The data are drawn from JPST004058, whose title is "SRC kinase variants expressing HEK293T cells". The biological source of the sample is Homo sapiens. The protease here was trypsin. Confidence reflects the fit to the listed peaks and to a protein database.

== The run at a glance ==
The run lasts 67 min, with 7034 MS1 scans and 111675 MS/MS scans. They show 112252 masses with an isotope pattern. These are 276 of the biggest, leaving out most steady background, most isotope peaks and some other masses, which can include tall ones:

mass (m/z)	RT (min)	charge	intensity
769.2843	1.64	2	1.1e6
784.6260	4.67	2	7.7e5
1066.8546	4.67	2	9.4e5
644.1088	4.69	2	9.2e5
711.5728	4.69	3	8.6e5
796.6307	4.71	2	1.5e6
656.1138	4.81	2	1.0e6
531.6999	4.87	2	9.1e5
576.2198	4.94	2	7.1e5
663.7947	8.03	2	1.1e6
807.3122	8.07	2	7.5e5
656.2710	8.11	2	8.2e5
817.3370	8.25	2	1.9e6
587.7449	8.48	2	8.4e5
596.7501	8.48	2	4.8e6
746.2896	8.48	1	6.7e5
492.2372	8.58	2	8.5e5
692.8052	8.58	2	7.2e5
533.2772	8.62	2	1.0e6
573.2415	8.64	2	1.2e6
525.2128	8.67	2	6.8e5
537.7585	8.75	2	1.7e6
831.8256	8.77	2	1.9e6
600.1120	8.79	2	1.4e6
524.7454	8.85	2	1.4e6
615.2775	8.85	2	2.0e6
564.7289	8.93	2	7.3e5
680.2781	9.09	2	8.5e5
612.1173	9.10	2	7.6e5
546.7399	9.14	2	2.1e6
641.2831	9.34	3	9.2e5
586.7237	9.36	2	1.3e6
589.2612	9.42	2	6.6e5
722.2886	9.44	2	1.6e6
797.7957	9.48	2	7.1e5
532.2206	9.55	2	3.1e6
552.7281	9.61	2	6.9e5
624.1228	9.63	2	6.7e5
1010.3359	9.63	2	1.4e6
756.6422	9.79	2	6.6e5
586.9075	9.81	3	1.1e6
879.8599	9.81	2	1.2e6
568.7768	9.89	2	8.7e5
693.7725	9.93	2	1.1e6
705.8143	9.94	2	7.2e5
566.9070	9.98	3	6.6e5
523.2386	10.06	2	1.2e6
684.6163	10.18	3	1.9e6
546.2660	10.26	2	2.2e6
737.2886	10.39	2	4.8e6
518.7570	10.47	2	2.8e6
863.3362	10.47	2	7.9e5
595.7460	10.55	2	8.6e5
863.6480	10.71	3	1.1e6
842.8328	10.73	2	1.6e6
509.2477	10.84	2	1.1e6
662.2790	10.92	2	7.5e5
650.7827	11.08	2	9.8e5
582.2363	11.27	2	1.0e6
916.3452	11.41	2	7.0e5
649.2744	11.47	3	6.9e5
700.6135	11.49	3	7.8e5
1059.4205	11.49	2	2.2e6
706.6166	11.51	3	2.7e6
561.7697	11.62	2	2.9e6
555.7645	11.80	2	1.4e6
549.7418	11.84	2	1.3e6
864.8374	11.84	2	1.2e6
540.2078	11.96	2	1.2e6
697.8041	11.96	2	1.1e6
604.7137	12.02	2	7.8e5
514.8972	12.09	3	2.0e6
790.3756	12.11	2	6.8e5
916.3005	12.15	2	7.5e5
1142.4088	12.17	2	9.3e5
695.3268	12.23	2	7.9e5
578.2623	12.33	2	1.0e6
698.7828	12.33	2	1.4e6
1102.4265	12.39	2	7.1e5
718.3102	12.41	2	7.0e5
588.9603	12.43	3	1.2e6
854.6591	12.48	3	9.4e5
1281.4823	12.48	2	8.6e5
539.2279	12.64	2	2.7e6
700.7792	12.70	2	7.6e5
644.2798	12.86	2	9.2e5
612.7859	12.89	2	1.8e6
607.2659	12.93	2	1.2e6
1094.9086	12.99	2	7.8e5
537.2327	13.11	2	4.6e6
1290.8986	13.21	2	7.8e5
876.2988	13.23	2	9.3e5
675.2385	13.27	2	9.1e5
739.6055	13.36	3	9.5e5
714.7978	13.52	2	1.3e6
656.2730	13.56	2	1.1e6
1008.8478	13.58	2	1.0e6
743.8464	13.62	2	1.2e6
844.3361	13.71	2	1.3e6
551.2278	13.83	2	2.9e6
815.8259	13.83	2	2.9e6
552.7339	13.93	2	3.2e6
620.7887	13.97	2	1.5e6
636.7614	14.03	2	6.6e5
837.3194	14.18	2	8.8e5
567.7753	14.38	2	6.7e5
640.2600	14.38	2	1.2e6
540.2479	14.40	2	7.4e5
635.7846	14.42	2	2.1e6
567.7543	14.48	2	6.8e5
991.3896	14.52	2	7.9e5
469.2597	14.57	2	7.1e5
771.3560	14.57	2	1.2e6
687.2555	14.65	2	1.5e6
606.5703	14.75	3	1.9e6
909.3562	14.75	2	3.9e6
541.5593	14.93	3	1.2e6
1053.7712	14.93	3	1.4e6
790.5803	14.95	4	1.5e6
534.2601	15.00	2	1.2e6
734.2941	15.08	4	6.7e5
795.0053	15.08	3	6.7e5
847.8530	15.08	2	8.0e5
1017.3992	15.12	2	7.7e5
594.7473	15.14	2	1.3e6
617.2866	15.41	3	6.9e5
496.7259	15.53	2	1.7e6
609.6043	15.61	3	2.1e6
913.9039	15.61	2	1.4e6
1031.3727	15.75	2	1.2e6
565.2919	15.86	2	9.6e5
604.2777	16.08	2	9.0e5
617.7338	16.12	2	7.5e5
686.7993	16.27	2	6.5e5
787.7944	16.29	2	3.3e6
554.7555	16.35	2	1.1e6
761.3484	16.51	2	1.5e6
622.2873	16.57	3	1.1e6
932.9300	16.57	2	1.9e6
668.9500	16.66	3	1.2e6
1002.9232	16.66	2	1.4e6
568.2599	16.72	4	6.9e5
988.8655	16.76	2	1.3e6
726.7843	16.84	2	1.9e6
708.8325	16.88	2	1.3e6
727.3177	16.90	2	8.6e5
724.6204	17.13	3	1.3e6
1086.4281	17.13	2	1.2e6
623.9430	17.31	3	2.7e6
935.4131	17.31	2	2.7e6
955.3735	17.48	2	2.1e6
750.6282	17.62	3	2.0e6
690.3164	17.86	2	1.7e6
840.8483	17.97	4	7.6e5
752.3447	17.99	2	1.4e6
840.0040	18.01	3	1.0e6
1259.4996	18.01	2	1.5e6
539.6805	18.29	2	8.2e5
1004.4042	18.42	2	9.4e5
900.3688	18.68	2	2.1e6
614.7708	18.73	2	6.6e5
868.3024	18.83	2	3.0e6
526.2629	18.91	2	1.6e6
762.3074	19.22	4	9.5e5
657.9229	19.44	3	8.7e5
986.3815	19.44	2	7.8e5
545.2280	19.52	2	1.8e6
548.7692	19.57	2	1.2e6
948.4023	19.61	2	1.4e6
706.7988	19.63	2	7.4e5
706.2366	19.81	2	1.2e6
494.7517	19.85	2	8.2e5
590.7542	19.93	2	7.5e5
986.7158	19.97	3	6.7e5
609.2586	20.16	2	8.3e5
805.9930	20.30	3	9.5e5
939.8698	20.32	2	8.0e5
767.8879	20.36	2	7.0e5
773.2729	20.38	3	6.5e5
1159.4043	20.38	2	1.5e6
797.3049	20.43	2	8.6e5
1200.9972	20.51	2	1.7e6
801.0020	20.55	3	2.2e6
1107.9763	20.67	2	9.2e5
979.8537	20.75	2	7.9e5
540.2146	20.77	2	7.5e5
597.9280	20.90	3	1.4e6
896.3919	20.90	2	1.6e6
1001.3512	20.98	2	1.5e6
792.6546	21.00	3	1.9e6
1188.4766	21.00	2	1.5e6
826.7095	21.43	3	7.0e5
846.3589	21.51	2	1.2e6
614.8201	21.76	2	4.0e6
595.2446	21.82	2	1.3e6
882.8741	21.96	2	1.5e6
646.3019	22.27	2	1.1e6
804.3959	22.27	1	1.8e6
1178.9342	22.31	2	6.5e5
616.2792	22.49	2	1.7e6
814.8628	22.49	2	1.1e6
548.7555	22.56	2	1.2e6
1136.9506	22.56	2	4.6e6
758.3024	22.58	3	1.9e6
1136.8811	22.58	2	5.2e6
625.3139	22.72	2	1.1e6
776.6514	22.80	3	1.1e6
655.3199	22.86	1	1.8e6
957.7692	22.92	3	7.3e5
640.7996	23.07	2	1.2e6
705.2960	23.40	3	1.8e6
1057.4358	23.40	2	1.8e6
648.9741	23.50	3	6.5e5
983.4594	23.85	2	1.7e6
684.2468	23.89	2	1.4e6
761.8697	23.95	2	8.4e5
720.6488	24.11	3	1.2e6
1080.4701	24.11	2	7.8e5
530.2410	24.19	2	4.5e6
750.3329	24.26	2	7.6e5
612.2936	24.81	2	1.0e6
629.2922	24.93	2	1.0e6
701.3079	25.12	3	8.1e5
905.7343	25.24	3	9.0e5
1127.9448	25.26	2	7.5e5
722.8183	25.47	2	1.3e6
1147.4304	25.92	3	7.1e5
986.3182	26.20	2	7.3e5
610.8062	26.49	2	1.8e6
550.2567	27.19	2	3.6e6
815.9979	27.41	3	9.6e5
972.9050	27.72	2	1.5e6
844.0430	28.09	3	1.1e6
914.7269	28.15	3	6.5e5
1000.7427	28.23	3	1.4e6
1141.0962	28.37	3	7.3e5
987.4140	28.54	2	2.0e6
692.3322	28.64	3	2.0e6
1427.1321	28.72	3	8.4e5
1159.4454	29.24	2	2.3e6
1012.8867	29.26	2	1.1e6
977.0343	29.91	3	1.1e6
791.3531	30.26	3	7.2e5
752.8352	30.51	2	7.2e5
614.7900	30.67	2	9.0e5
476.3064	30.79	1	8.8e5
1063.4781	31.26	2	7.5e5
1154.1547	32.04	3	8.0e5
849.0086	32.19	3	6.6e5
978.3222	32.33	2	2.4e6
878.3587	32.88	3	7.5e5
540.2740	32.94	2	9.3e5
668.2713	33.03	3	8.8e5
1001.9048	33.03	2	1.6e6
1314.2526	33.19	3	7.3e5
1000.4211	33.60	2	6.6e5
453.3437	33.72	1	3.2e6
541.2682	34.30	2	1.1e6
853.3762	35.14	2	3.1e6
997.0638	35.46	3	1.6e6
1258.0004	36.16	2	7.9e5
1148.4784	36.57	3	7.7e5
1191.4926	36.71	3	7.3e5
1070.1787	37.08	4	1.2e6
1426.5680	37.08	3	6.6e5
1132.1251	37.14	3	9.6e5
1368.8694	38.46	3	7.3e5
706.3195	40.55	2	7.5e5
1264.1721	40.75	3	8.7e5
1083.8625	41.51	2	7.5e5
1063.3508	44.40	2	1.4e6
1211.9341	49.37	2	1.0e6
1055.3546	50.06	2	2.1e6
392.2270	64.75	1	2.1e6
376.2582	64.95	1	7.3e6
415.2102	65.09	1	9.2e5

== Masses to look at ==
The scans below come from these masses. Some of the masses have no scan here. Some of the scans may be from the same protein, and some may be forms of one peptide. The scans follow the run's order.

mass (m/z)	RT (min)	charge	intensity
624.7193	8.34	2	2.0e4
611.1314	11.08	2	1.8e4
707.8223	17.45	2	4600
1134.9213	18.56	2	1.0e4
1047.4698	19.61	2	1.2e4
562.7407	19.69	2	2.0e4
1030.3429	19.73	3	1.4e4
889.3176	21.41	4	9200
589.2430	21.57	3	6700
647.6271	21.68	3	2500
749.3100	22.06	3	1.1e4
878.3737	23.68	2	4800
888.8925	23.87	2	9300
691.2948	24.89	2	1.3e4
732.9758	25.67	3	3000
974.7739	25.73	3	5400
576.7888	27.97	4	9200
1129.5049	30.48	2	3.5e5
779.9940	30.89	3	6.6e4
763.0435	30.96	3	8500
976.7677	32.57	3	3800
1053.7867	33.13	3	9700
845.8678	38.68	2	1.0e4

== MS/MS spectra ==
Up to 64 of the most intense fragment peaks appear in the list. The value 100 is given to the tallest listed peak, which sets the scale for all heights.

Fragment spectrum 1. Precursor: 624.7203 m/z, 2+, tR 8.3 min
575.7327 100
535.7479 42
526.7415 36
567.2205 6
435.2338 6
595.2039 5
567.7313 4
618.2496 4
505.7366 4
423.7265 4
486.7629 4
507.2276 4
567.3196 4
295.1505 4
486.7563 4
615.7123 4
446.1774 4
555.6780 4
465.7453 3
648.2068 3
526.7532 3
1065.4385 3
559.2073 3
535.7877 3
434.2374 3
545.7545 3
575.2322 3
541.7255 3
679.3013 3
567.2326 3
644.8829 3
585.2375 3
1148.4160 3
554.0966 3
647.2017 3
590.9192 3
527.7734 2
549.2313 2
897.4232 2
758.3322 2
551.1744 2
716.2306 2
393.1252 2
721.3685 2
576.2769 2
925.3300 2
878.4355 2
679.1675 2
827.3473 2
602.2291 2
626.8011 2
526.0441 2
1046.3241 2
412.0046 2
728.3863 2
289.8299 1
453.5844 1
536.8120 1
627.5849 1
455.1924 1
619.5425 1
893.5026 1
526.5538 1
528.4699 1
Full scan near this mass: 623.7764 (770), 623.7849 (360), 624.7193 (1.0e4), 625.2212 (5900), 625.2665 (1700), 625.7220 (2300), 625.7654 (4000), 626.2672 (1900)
Ion assignments:
435.2338  y3 +PYR
602.2291  y4 +S(+79.97)
758.3322  y5 +R
925.3300  y6 +S(+79.97)
647.2017  b4
827.3473  y6-98
393.1252  b3-98
549.2313  b4-98
716.2306  b5-98
575.7327  prec-98(2+)
615.7123  prec-18(2+)
Candidates: {"S(+79.97)RS(+79.97)RS(+79.97)PYR": "65%"}
Protein: Zinc finger protein 638 (ZNF638, Q14966), if the peptide is right

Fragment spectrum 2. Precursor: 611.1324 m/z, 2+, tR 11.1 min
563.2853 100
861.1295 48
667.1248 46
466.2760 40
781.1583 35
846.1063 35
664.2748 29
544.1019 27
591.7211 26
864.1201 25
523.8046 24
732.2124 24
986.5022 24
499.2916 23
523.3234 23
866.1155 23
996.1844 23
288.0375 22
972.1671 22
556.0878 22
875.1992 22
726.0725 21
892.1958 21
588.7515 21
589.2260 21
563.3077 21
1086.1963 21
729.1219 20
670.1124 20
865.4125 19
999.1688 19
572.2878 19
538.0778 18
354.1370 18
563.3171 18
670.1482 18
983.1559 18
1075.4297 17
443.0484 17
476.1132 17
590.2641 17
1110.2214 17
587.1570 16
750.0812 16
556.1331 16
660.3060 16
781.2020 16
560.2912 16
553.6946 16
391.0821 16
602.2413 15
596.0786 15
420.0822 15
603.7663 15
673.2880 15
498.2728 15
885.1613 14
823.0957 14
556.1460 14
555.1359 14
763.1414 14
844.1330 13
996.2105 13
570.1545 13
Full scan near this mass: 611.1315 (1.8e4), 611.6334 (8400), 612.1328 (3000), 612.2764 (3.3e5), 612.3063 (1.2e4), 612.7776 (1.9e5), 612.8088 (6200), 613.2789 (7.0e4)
Ion assignments: no ion series assigned
Candidates: unknown

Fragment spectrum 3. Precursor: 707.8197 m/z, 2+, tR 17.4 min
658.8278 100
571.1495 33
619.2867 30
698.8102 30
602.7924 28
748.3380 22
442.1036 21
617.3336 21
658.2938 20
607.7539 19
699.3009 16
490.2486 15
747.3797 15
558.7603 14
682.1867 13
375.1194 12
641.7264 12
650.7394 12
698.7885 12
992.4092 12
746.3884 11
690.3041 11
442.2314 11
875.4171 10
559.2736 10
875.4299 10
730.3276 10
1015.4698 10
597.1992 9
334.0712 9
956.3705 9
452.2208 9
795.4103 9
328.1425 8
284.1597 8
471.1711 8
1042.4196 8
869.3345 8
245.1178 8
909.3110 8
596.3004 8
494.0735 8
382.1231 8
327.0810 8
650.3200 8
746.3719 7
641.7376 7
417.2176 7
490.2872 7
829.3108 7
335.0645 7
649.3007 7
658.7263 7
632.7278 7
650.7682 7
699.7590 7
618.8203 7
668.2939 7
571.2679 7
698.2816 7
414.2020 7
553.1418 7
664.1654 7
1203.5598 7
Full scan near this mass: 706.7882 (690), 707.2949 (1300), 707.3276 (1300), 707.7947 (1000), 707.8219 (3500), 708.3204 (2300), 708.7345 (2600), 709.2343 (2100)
Ion assignments:
417.2176  y3 +QNR
617.3336  y5 +TV
746.3719  y6 +E
875.4171  y7 +E
1042.4196  y8 +S(+79.97)
607.7539  y10(2+) +TA
1015.4698  y9-98
558.7603  y10-98(2+)
1203.5598  y11-98
284.1597  b3-18
442.2314  b5-98
571.2679  b6-98
658.8278  prec-98(2+)
698.8102  prec-18(2+)
699.3009  prec-17(2+)
Candidates: {"LSTAS(+79.97)EETVQNR": "98%"}
Protein: WD repeat-containing protein 62 (WDR62, O43379)

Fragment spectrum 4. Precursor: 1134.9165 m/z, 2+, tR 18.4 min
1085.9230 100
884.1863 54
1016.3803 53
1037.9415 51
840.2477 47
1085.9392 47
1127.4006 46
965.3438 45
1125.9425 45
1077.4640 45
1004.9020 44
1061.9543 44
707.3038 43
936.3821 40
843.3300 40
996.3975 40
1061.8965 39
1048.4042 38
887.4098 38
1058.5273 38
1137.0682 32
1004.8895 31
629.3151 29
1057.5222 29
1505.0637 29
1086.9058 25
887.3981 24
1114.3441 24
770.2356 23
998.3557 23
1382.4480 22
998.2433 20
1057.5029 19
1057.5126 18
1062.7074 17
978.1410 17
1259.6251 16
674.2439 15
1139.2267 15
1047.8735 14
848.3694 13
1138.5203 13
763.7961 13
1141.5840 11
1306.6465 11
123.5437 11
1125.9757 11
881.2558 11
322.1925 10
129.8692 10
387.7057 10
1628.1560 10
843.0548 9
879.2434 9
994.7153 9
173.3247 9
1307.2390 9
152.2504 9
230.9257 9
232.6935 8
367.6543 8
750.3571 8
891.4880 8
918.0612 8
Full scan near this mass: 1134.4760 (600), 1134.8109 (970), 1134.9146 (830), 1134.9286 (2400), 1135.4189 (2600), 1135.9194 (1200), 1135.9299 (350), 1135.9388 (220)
Ion assignments:
1382.4480  y11
629.3151  b5
887.3981  b7 +EE
1057.5029  b9 +GI
1061.8965  b17(2+)
770.2356  y6-18
1114.3441  y9-98
1085.9230  prec-98(2+)
Candidates: {"LEKEEEEGIS(+79.97)QES(+79.97)SEEEQ": "25%", "LEKEEEEGIS(+79.97)QESS(+79.97)EEEQ": "20%", "LEKEEEEGISQES(+79.97)S(+79.97)EEEQ": "15%"}
These differ only in where the modification sits.
Protein: High mobility group protein HMG-I/HMG-Y (HMGA1, P17096), if the peptide is right

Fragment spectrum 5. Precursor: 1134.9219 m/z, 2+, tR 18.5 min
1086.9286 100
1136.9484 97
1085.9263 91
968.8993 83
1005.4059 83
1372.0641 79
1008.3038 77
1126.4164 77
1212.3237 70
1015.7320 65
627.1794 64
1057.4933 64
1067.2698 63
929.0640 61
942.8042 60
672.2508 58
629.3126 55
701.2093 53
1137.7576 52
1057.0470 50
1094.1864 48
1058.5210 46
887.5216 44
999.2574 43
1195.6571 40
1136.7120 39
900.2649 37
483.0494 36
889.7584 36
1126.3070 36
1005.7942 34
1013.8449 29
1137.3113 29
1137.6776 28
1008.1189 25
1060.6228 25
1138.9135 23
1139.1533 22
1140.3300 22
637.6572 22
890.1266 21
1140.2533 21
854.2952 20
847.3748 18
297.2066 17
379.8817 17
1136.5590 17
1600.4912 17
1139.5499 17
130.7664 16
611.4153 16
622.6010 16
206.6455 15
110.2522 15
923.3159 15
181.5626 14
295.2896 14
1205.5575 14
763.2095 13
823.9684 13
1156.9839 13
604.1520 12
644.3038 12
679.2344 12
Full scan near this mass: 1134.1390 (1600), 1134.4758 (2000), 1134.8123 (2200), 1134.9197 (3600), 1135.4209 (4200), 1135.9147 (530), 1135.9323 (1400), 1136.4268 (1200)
Ion assignments:
1212.3237  y9
1013.8449  y16(2+)
629.3126  b5
1057.4933  b9
900.2649  y7-17
1085.9263  prec-98(2+)
1126.4164  prec-17(2+)
Candidates: {"LEKEEEEGIS(+79.97)QES(+79.97)SEEEQ": "20%", "LEKEEEEGISQES(+79.97)S(+79.97)EEEQ": "20%", "LEKEEEEGIS(+79.97)QESS(+79.97)EEEQ": "20%"}
These differ only in where the modification sits.
Protein: High mobility group protein HMG-I/HMG-Y (HMGA1, P17096), if the peptide is right

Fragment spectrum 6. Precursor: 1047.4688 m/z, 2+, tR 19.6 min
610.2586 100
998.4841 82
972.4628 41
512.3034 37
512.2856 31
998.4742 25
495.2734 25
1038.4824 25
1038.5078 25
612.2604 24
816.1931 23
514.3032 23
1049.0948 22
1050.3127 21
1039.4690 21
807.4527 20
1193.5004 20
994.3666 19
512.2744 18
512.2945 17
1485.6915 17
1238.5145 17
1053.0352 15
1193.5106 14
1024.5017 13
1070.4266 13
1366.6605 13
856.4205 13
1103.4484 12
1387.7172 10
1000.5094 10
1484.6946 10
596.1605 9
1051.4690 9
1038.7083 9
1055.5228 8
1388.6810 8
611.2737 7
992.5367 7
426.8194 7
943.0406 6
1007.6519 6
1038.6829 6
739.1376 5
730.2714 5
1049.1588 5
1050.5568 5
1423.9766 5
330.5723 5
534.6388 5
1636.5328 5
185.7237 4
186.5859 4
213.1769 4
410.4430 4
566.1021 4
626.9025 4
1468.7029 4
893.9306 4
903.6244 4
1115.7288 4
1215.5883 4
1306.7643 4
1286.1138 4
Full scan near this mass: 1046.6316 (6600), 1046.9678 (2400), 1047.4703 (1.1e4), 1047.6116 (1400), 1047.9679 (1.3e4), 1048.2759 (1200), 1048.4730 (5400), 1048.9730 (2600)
Ion assignments:
856.4205  y7
1024.5017  y9 +PA
1484.6946  y13
610.2586  b5
1070.4266  b9
1238.5145  b11 +PA
512.2856  b5-98
972.4628  b9-98
998.4841  prec-98(2+)
1485.6915  y13 13C
Candidates: {"AKTQT(+79.97)PPVS(+79.97)PAPQPTEER": "45%", "AKT(+79.97)QTPPVS(+79.97)PAPQPTEER": "15%"}
These differ only in where the modification sits.
Protein: Src substrate cortactin (CTTN, Q14247), if the peptide is right

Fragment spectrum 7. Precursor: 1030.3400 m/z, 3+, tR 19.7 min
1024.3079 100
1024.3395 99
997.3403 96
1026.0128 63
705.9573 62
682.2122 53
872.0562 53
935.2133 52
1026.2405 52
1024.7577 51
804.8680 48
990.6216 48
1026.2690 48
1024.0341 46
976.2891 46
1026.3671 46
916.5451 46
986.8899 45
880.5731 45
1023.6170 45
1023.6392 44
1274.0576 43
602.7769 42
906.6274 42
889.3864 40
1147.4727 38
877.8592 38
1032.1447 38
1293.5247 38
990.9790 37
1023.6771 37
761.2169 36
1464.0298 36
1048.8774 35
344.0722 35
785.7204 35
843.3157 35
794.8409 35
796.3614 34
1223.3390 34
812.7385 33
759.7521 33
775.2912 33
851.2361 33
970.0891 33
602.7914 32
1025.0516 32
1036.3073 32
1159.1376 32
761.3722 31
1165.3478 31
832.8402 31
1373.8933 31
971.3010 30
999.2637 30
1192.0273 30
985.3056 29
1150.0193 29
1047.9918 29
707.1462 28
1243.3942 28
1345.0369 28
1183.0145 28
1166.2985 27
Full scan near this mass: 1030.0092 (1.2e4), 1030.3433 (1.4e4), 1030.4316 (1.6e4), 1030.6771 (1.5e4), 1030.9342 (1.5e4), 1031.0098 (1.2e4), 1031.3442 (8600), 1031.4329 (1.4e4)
Ion assignments: no ion series assigned
Candidates: unknown

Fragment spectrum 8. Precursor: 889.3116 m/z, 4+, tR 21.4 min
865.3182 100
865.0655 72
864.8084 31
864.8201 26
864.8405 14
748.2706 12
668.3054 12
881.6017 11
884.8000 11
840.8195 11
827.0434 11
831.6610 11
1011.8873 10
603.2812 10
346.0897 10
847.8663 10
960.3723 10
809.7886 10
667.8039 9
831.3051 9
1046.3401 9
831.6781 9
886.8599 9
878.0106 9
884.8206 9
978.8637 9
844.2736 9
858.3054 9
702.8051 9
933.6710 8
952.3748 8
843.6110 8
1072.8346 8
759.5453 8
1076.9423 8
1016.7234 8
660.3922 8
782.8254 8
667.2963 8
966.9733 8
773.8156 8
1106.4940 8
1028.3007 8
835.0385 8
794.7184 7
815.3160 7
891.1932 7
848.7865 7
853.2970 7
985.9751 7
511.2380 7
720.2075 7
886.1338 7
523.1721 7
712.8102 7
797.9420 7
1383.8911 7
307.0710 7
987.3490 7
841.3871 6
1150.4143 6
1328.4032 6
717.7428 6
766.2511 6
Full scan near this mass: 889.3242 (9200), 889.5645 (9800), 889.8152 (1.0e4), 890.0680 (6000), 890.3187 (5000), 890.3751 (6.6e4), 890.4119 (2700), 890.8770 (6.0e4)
Ion assignments:
667.2963  y11(2+)
1011.8873  y18(2+)
1383.8911  b23(2+)
773.8156  y13-17(2+)
717.7428  b11-98(2+)
864.8201  prec-98(4+)
884.8000  prec-18(4+)
667.8039  y11(2+) 13C
668.3054  y11(2+) 13C2
865.0655  prec-98(4+) 13C
865.3182  prec-98(4+) 13C2
Candidates: {"YC(+57.02)S(+79.97)EHS(+79.97)VNEHEDGDGDDDEGDDEEWKPTK": "30%", "Y(+79.97)C(+57.02)SEHS(+79.97)VNEHEDGDGDDDEGDDEEWKPTK": "20%", "Y(+79.97)C(+57.02)S(+79.97)EHSVNEHEDGDGDDDEGDDEEWKPTK": "10%"}
These differ only in where the modification sits.
Protein: Chromosome-associated kinesin KIF4A (KIF4A, O95239), if the peptide is right

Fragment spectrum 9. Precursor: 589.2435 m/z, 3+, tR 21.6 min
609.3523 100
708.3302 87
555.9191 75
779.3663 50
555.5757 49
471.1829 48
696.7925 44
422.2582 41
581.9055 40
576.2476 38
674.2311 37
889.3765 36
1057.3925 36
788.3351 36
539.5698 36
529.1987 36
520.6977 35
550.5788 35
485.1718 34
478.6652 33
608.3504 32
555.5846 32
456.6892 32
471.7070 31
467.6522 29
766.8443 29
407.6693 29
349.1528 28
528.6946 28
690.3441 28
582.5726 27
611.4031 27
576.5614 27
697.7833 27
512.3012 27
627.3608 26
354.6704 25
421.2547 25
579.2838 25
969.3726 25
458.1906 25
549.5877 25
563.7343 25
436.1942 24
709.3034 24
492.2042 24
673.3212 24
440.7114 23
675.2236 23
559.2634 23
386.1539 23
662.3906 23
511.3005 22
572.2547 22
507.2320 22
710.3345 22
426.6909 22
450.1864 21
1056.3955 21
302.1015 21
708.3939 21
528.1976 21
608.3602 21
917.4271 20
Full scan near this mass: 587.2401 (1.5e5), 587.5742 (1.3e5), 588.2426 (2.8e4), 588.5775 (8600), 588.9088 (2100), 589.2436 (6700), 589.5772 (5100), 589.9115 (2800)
Ion assignments: no ion series assigned
Candidates: no confident match

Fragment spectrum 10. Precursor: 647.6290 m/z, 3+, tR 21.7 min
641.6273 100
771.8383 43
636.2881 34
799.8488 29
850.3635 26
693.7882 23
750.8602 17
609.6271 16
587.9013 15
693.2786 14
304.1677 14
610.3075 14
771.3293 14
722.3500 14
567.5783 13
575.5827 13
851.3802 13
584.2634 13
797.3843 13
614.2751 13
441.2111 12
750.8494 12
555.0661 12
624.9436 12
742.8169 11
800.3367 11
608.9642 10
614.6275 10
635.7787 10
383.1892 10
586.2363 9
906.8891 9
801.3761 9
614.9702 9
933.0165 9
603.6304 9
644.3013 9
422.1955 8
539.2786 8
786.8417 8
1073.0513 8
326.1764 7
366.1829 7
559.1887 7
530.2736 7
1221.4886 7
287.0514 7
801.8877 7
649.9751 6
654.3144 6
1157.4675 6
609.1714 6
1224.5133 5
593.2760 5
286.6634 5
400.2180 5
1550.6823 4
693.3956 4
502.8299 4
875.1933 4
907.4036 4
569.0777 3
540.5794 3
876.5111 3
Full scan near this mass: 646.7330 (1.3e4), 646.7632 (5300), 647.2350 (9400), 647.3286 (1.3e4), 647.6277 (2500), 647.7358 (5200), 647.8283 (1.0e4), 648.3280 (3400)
Ion assignments:
586.2363  y9(2+)
635.7787  y10(2+) +V
693.2786  y11(2+) +D
742.8169  y12(2+) +V
771.3293  y13(2+) +G
799.8488  y14(2+) +G
850.3635  y15(2+) +T
400.2180  b4
644.3013  y11-98(2+)
722.3500  y13-98(2+)
750.8602  y14-98(2+)
801.3761  y15-98(2+)
383.1892  b4-17
539.2786  b6-17
654.3144  b7-17
614.9702  prec-98(3+)
641.6273  prec-18(3+)
Candidates: {"QLTGGVDVERNS(+79.97)TEAER": "55%", "QLTGGVDVERNST(+79.97)EAER": "35%"}
These differ only in where the modification sits.
Protein: Eukaryotic translation initiation factor 4 gamma 3 (EIF4G3, O43432)

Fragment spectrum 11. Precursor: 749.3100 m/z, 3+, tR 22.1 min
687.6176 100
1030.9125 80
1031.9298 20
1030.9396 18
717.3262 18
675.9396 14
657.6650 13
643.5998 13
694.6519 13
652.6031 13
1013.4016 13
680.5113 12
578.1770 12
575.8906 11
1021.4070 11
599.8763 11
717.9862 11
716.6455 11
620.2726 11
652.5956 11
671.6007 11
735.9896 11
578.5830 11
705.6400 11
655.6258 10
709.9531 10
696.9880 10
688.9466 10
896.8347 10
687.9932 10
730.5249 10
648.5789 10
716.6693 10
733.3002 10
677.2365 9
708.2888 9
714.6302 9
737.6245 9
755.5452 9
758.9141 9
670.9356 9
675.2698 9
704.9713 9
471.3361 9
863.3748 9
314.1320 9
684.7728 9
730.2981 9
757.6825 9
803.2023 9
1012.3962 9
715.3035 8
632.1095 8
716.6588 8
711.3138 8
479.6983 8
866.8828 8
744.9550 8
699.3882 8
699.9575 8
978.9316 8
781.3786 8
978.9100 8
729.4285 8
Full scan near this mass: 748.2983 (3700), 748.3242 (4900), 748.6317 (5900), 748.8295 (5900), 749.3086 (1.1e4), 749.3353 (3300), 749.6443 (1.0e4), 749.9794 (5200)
Ion assignments:
863.3748  y16(2+)
1030.9125  y19(2+) +PAS(+79.97)
687.6176  y19(3+)
730.2981  y20(3+) +Q
1021.4070  b19(2+)
781.3786  y8-98
675.2698  b13-18(2+)
1012.3962  b19-18(2+)
716.6455  prec-98(3+)
Candidates: {"GQPAS(+79.97)PSAHMVSHSHS(+79.97)PSVVS": "25%", "GQPAS(+79.97)PSAHMVS(+79.97)HSHSPSVVS": "10%", "GQPAS(+79.97)PSAHMVSHS(+79.97)HSPSVVS": "5%"}
These differ only in where the modification sits.
Protein: Transcription cofactor vestigial-like protein 4 (VGLL4, Q14135), if the peptide is right

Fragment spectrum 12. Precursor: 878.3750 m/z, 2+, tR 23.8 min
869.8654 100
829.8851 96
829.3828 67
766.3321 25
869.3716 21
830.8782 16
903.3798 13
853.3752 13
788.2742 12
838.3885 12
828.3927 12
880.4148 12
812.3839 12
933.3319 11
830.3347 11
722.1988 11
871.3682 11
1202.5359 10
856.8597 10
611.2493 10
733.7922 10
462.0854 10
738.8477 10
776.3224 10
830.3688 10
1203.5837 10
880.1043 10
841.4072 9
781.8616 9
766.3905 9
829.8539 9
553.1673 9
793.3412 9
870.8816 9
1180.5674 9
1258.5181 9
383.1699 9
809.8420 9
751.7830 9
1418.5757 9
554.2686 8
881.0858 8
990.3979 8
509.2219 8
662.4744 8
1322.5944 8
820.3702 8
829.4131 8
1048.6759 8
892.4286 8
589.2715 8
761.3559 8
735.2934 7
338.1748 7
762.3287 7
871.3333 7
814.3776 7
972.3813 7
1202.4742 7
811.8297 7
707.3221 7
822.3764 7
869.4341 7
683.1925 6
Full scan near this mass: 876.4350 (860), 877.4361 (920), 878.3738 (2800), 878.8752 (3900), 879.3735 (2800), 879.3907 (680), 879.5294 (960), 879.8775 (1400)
Ion assignments:
766.3321  y6
933.3319  y7 +S(+79.97)
809.8420  y14(2+)
383.1699  b4
611.2493  b6 +NN
990.3979  b9 +LVS(+79.97)
1202.4742  b11 +PD
892.4286  b9-98
972.3813  b9-18
829.3828  prec-98(2+)
869.3716  prec-18(2+)
869.8654  prec-17(2+)
829.8851  prec-98(2+) 13C
Candidates: {"HTSGNNLVS(+79.97)PDTDYR": "55%", "HTS(+79.97)GNNLVSPDTDYR": "25%", "HT(+79.97)SGNNLVSPDTDYR": "15%"}
These differ only in where the modification sits.
Protein: Serine-rich coiled-coil domain-containing protein 2 (CCSER2, Q9H7U1)

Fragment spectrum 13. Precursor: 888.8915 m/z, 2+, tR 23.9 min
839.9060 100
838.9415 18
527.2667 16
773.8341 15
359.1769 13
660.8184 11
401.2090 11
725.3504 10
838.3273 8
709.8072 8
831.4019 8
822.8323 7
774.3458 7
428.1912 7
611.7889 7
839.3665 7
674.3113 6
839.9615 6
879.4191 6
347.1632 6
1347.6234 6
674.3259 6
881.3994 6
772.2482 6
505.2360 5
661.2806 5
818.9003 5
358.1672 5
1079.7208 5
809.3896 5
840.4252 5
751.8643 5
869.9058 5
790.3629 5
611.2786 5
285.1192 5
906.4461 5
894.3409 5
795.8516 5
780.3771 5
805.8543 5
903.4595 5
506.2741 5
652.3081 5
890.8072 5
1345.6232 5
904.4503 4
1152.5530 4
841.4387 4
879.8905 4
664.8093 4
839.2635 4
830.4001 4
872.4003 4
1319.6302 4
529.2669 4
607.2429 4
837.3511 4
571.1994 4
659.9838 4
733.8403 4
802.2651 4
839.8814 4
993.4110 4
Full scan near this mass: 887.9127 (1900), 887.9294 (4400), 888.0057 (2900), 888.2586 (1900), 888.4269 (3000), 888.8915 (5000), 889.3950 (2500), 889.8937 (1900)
Ion assignments:
347.1632  y3 +GDR
505.2360  y5 +AS
1152.5530  y11
709.8072  y13(2+) +VS(+79.97)
773.8341  y14(2+) +Q
839.3665  y15(2+) +M
359.1769  b3 +VMQ
894.3409  b8
611.2786  y12-98(2+)
660.8184  y13-98(2+)
790.3629  y15-98(2+)
527.2667  b5-98
607.2429  b5-18
839.9060  prec-98(2+)
879.8905  prec-18(2+)
Candidates: {"VMQVS(+79.97)PDGQHLASGDR": "99%"}
Protein: WD repeat-containing protein 62 (WDR62, O43379)

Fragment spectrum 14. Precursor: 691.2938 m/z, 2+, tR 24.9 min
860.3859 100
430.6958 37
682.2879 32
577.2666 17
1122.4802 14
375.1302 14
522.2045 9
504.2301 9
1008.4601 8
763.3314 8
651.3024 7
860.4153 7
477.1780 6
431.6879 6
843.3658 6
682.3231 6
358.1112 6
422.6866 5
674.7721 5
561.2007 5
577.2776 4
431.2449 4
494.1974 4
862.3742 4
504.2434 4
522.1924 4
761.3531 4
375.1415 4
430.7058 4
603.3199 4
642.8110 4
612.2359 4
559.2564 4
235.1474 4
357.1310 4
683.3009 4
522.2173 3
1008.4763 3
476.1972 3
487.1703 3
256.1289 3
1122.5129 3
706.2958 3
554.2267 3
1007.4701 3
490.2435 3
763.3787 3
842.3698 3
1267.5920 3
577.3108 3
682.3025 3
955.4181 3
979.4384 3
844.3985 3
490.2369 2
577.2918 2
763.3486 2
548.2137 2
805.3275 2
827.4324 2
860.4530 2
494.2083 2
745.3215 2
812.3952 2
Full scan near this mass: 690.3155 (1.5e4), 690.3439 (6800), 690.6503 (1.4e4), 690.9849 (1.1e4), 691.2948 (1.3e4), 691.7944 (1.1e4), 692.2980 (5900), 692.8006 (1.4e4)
Ion assignments:
490.2369  y4
577.2666  y5 +S
763.3314  y7 +GE
860.3859  y8 +P
430.6958  y8(2+)
504.2301  y9(2+) +F
1122.4802  y10 +D
375.1302  b3 +QMD
522.2045  b4 +F
559.2564  y5-18
745.3215  y7-18
842.3698  y8-18
843.3658  y8-17
494.2083  a4
682.2879  prec-18(2+)
Candidates: {"QMDFPGESSNNR": "99%"}
Protein: Zinc finger protein 638 (ZNF638, Q14966)

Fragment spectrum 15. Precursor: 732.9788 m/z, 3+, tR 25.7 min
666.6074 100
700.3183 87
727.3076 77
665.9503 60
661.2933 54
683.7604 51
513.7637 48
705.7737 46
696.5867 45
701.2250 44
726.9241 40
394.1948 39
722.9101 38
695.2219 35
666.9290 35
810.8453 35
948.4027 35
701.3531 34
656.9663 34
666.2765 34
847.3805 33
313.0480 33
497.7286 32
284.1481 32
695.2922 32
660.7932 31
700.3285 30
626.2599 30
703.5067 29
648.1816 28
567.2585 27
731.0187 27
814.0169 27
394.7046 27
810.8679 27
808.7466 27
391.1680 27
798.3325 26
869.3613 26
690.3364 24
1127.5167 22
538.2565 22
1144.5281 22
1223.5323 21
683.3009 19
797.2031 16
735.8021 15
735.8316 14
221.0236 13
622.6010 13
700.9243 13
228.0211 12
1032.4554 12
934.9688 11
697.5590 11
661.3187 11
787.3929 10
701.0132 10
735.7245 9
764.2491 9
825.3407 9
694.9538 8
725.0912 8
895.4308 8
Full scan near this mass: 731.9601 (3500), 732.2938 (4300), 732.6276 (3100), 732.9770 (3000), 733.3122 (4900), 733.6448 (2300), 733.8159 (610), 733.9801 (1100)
Ion assignments:
690.3364  y5
787.3929  y6 +P
394.1948  y6(2+)
1223.5323  y9 +FEC(+57.02)
660.7932  y10(2+) +P
666.2765  y15(3+)
705.7737  b11(2+)
810.8453  b13(2+) +PI
700.3183  prec-98(3+)
727.3076  prec-17(3+)
Candidates: {"LSHS(+79.97)DEKPFEC(+57.02)PIC(+57.02)NQR": "50%", "LS(+79.97)HSDEKPFEC(+57.02)PIC(+57.02)NQR": "40%"}
These differ only in where the modification sits.
Protein: Vascular endothelial zinc finger 1 (VEZF1, Q14119)

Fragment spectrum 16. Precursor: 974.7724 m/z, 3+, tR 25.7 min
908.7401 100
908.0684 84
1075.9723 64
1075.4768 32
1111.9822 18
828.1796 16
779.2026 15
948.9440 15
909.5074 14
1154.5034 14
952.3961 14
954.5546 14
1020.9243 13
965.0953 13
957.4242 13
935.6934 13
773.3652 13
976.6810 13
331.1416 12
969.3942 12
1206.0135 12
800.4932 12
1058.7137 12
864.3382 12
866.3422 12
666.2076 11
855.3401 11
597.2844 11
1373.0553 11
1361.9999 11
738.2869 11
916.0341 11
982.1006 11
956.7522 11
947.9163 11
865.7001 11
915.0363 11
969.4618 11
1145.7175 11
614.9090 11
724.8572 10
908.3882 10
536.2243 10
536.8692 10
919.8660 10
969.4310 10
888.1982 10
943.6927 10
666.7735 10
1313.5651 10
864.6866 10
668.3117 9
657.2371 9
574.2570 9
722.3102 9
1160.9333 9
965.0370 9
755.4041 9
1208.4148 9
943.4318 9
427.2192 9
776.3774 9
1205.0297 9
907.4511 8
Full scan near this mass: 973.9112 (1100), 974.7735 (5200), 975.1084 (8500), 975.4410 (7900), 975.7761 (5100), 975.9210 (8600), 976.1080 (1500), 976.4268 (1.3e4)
Ion assignments:
947.9163  y18(2+)
1075.4768  y21(2+) +PAS
1154.5034  y23(2+) +SA
1205.0297  y24(2+) +T
908.0684  y27(3+) +PES
427.2192  b4
773.3652  b8
597.2844  b6-18
1075.9723  y21(2+) 13C
Candidates: {"SLPESTSAPASGPSDGSPQPC(+57.02)T(+79.97)HPPGPVK": "30%", "SLPESTSAPASGPSDGS(+79.97)PQPC(+57.02)THPPGPVK": "25%"}
These differ only in where the modification sits.
Protein: NF-kappa-B inhibitor epsilon (NFKBIE, O00221), if the peptide is right

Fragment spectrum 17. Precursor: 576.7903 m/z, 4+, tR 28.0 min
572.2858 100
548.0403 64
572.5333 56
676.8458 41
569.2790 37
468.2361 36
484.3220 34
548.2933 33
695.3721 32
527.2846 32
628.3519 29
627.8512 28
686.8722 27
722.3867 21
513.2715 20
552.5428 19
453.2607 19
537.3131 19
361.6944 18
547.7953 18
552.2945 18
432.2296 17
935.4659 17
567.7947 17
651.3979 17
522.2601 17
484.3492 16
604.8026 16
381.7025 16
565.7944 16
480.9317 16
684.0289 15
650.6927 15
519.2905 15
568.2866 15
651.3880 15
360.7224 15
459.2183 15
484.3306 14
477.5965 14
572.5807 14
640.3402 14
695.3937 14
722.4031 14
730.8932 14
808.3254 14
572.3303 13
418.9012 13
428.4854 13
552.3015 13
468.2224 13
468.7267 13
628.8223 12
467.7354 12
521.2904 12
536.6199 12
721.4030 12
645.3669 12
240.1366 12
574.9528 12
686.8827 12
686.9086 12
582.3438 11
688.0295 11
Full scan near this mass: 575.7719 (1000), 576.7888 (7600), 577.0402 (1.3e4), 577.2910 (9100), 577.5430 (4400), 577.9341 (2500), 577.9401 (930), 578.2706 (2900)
Ion assignments:
484.3220  y4
676.8458  y11(2+)
522.2601  y13(3+) +PD
695.3937  b12(2+)
627.8512  y11-98(2+)
722.3867  b6-18
361.6944  b6-18(2+)
467.7354  b8-18(2+)
468.2224  b8-17(2+)
565.7944  b10-18(2+)
686.8722  b12-17(2+)
552.2945  prec-98(4+)
572.2858  prec-18(4+)
572.5333  prec-17(4+)
468.7267  b8-17(2+) 13C
552.5428  prec-98(4+) 13C
628.3519  y11-98(2+) 13C
Candidates: {"QEEKPKPDPVLKS(+79.97)PS(+79.97)PVLR": "60%"}
Protein: Eukaryotic translation initiation factor 4 gamma 3 (EIF4G3, O43432), if the peptide is right

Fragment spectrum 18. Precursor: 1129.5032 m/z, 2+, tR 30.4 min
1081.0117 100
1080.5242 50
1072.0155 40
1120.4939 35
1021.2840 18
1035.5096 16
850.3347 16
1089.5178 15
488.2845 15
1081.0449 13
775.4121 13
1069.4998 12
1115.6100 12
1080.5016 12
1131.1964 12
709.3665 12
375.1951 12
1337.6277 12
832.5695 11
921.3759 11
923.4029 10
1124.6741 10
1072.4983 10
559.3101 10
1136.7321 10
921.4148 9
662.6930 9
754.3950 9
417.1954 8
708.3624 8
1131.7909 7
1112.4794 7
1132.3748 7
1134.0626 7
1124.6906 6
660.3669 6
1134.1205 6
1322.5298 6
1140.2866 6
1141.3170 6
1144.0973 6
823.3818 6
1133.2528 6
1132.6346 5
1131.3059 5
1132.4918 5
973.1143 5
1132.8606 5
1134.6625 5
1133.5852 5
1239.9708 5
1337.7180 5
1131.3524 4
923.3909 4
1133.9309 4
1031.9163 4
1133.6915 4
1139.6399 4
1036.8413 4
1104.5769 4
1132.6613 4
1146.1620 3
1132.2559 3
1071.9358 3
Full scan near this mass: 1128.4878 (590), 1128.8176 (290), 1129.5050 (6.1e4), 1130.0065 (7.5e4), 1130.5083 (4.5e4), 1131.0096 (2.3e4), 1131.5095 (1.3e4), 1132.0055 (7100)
Ion assignments:
375.1951  y3 +EAR
488.2845  y4 +L
559.3101  y5 +A
660.3669  y6 +T
1337.6277  y12
921.4148  y16(2+)
417.1954  b4
921.3759  b8
850.3347  b15(2+)
823.3818  b8-98
1080.5242  prec-98(2+)
1120.4939  prec-18(2+)
Candidates: {"DTTVISHS(+79.97)PNTSYDTALEAR": "80%", "DTTVIS(+79.97)HSPNTSYDTALEAR": "10%"}
These differ only in where the modification sits.
Protein: Angiomotin (AMOT, Q4VCS5)

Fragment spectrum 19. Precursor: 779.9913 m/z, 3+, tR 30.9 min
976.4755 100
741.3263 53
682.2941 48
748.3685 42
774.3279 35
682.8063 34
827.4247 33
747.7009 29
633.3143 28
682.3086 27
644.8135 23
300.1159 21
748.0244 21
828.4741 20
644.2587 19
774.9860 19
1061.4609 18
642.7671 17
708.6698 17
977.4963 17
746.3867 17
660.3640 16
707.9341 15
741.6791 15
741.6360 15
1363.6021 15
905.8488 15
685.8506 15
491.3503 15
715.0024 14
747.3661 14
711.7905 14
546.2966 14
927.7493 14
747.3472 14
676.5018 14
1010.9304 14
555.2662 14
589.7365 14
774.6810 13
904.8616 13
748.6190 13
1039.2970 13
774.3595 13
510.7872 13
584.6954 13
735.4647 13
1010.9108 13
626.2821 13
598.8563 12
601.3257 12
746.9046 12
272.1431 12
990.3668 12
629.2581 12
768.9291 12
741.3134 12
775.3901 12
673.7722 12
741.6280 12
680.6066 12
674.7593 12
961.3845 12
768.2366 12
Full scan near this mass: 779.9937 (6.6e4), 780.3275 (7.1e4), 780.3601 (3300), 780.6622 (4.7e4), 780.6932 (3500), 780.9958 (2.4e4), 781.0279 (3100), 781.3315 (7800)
Ion assignments:
660.3640  y6
775.3901  y7 +D
904.8616  y15(2+)
961.3845  y16(2+) +I
1010.9304  y17(2+) +V
1061.4609  y18(2+) +T
300.1159  b3-18
747.3472  prec-98(3+)
774.3279  prec-17(3+)
Candidates: {"DTTVISHS(+79.97)PNTS(+79.97)YDTALEAR": "40%", "DTTVIS(+79.97)HSPNTS(+79.97)YDTALEAR": "15%", "DTTVISHS(+79.97)PNT(+79.97)SYDTALEAR": "10%", "DTTVIS(+79.97)HS(+79.97)PNTSYDTALEAR": "10%"}
These differ only in where the modification sits.
Protein: Angiomotin (AMOT, Q4VCS5), if the peptide is right

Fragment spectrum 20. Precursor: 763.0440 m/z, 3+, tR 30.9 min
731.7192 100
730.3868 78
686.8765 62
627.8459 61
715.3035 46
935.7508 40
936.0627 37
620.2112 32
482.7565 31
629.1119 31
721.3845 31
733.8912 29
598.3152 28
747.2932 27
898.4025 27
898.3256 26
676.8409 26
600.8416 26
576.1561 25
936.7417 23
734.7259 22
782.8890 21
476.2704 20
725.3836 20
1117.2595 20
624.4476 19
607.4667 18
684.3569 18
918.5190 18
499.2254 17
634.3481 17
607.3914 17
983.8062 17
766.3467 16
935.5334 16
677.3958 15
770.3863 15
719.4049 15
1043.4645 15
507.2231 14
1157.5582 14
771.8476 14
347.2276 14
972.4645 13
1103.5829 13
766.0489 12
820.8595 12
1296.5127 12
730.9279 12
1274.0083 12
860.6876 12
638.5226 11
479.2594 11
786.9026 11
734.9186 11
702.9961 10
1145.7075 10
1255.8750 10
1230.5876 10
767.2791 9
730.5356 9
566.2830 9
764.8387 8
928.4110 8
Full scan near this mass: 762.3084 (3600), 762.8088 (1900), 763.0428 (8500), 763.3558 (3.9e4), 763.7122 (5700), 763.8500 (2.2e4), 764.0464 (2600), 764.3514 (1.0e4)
Ion assignments:
1043.4645  y8
676.8409  y11(2+) +PVL
782.8890  y13(2+) +PD
566.2830  b10(2+)
686.8765  b12(2+) +LK
770.3863  b13(2+) +S(+79.97)
627.8459  y11-98(2+)
733.8912  y13-98(2+)
721.3845  b13-98(2+)
730.3868  prec-98(3+)
Candidates: {"(-17.03)-QEEKPKPDPVLKS(+79.97)PS(+79.97)PVLR": "90%"}
Protein: Eukaryotic translation initiation factor 4 gamma 3 (EIF4G3, O43432)

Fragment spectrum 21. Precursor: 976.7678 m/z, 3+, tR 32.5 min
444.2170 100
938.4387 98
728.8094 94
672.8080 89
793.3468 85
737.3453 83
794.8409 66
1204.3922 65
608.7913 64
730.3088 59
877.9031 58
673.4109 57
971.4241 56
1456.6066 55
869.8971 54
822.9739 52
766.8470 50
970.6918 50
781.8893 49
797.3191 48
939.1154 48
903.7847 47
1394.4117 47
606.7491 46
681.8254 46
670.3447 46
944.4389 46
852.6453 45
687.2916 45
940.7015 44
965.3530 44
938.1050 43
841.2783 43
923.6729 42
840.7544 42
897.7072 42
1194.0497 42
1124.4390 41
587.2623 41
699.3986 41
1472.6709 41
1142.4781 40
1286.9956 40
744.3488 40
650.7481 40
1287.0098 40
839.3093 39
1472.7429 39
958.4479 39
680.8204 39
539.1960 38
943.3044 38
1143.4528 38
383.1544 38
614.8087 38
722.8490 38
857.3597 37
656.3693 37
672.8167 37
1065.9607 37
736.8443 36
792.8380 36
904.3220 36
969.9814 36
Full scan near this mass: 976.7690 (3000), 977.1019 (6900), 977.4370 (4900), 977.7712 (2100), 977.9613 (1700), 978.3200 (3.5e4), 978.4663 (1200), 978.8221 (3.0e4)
Ion assignments:
444.2170  y4
797.3191  y7 +S(+79.97)SV
606.7491  y11(2+)
1456.6066  y13 +PF
728.8094  y13(2+)
792.8380  y14(2+) +Q
857.3597  y15(2+) +E
670.3447  b6
672.8080  b12(2+)
1472.6709  b13 +Q
736.8443  b13(2+)
958.4479  b17(2+)
1124.4390  y10-17
1194.0497  b22-98(2+)
Candidates: {"SEPVKEESSELEQPFAQDTS(+79.97)SVGPDR": "60%", "SEPVKEESSELEQPFAQDTSS(+79.97)VGPDR": "25%", "SEPVKEESSELEQPFAQDT(+79.97)SSVGPDR": "5%"}
These differ only in where the modification sits.
Protein: Scaffold attachment factor B1 (SAFB, Q15424) (or a close relative)

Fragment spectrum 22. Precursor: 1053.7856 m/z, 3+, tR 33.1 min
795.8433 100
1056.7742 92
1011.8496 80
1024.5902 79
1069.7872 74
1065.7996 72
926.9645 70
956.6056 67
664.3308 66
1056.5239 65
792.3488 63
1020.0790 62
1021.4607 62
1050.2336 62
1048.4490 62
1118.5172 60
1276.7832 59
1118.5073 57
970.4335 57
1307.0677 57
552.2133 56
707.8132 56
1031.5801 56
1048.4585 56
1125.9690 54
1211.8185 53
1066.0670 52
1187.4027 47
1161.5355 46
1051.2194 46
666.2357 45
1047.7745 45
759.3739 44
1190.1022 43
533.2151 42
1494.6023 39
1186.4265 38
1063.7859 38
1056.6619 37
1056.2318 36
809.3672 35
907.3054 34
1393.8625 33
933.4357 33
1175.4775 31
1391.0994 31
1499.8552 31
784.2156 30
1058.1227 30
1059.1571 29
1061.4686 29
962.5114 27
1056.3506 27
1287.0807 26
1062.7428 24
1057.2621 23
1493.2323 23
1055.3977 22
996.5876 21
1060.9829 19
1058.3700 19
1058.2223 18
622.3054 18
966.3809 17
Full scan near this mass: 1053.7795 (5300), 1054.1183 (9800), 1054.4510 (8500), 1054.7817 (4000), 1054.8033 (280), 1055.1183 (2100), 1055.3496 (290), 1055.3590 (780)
Ion assignments:
622.3054  y10(2+)
1161.5355  y23(2+)
1391.0994  y28(2+)
666.2357  b6
1186.4265  b12
907.3054  b9-18
1047.7745  prec-18(3+)
Candidates: {"YSQGDDDGSSSSGGSSVAGSQSTLFKDS(+79.97)PLR": "35%", "YSQGDDDGSSSSGGSSVAGSQS(+79.97)TLFKDSPLR": "10%", "YSQGDDDGSSSSGGSSVAGSQST(+79.97)LFKDSPLR": "10%"}
These differ only in where the modification sits.
Protein: SUN domain-containing protein 2 (SUN2, Q9UH99), if the peptide is right

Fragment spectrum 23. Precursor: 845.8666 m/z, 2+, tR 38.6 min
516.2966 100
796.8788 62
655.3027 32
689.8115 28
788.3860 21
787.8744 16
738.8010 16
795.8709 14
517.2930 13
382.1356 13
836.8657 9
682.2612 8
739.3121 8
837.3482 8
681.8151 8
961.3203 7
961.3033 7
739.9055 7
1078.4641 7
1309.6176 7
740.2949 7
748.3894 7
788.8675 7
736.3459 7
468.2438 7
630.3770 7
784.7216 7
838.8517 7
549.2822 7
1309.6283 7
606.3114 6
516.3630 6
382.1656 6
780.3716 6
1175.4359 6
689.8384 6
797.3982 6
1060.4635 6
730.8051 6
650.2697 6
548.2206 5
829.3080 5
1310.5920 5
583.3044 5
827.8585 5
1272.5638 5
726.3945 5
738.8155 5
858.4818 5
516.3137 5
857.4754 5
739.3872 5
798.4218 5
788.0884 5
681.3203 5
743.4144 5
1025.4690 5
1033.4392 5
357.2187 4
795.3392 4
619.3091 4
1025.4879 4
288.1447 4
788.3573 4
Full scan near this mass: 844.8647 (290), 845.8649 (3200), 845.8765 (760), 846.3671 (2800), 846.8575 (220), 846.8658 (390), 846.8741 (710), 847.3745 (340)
Ion assignments:
516.2966  y4
743.4144  y6 +NI
857.4754  y7 +N
1309.6176  y11
655.3027  y11(2+)
738.8010  y12(2+) +S(+79.97)
795.3392  y13(2+) +I
382.1356  b3 +TIS(+79.97)
1175.4359  b10
726.3945  y6-17
606.3114  y11-98(2+)
689.8115  y12-98(2+)
468.2438  b5-98
548.2206  b5-18
796.8788  prec-98(2+)
836.8657  prec-18(2+)
837.3482  prec-17(2+)
858.4818  y7 13C
Candidates: {"TIS(+79.97)PSTS(+79.97)NNIPLMR": "55%", "TIS(+79.97)PST(+79.97)SNNIPLMR": "30%", "TIS(+79.97)PS(+79.97)TSNNIPLMR": "15%"}
These differ only in where the modification sits.
Protein: Serine/threonine-protein kinase D1 (PRKD1, Q15139) (or a close relative)

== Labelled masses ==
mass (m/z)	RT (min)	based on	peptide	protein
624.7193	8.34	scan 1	S(+79.97)RS(+79.97)RS(+79.97)PYR (uncertain)	ZNF638, if the peptide is right
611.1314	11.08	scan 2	no label	-
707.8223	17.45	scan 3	LSTAS(+79.97)EETVQNR	WDR62
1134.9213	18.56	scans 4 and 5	LEKEEEEGIS(+79.97)QES(+79.97)SEEEQ (only a guess)	HMGA1, if the peptide is right
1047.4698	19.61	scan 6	AKTQT(+79.97)PPVS(+79.97)PAPQPTEER (only a guess)	CTTN, if the peptide is right
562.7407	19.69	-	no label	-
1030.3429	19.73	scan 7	no label	-
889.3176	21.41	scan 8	YC(+57.02)S(+79.97)EHS(+79.97)VNEHEDGDGDDDEGDDEEWKPTK (only a guess)	KIF4A, if the peptide is right
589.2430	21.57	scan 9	no label	-
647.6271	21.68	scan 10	QLTGGVDVERNS(+79.97)TEAER (site uncertain)	EIF4G3
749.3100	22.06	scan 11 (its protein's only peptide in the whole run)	GQPAS(+79.97)PSAHMVSHSHS(+79.97)PSVVS (only a guess)	VGLL4, if the peptide is right (rests on one peptide)
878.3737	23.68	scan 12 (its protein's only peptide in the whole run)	HTSGNNLVS(+79.97)PDTDYR (site uncertain)	CCSER2 (rests on one peptide)
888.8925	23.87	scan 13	VMQVS(+79.97)PDGQHLASGDR	WDR62
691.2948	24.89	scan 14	QMDFPGESSNNR	ZNF638
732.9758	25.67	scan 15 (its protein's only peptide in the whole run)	LSHS(+79.97)DEKPFEC(+57.02)PIC(+57.02)NQR (site uncertain)	VEZF1 (rests on one peptide)
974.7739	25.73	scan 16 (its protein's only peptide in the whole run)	SLPESTSAPASGPSDGSPQPC(+57.02)T(+79.97)HPPGPVK (only a guess)	NFKBIE, if the peptide is right (rests on one peptide)
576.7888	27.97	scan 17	QEEKPKPDPVLKS(+79.97)PS(+79.97)PVLR (uncertain)	EIF4G3, if the peptide is right
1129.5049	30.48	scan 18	DTTVISHS(+79.97)PNTSYDTALEAR (site uncertain)	AMOT
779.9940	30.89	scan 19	DTTVISHS(+79.97)PNTS(+79.97)YDTALEAR (only a guess)	AMOT, if the peptide is right
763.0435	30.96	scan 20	(-17.03)-QEEKPKPDPVLKS(+79.97)PS(+79.97)PVLR	EIF4G3
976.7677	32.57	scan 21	SEPVKEESSELEQPFAQDTS(+79.97)SVGPDR (site uncertain)	SAFB (or a close relative)
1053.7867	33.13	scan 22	YSQGDDDGSSSSGGSSVAGSQSTLFKDS(+79.97)PLR (only a guess)	SUN2, if the peptide is right
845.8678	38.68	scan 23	TIS(+79.97)PSTS(+79.97)NNIPLMR (site uncertain)	PRKD1 (or a close relative)

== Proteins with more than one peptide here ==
- Scans 3 and 13: 2 peptides of WD repeat-containing protein 62 (WDR62, O43379). These scans cover residues 48-59 and 497-512 of its 1518 residues.
- Scans 10 and 20: 2 peptides of Eukaryotic translation initiation factor 4 gamma 3 (EIF4G3, O43432). These scans cover residues 218-236 and 1179-1195 of its 1585 residues. Scan 17 may belong here too.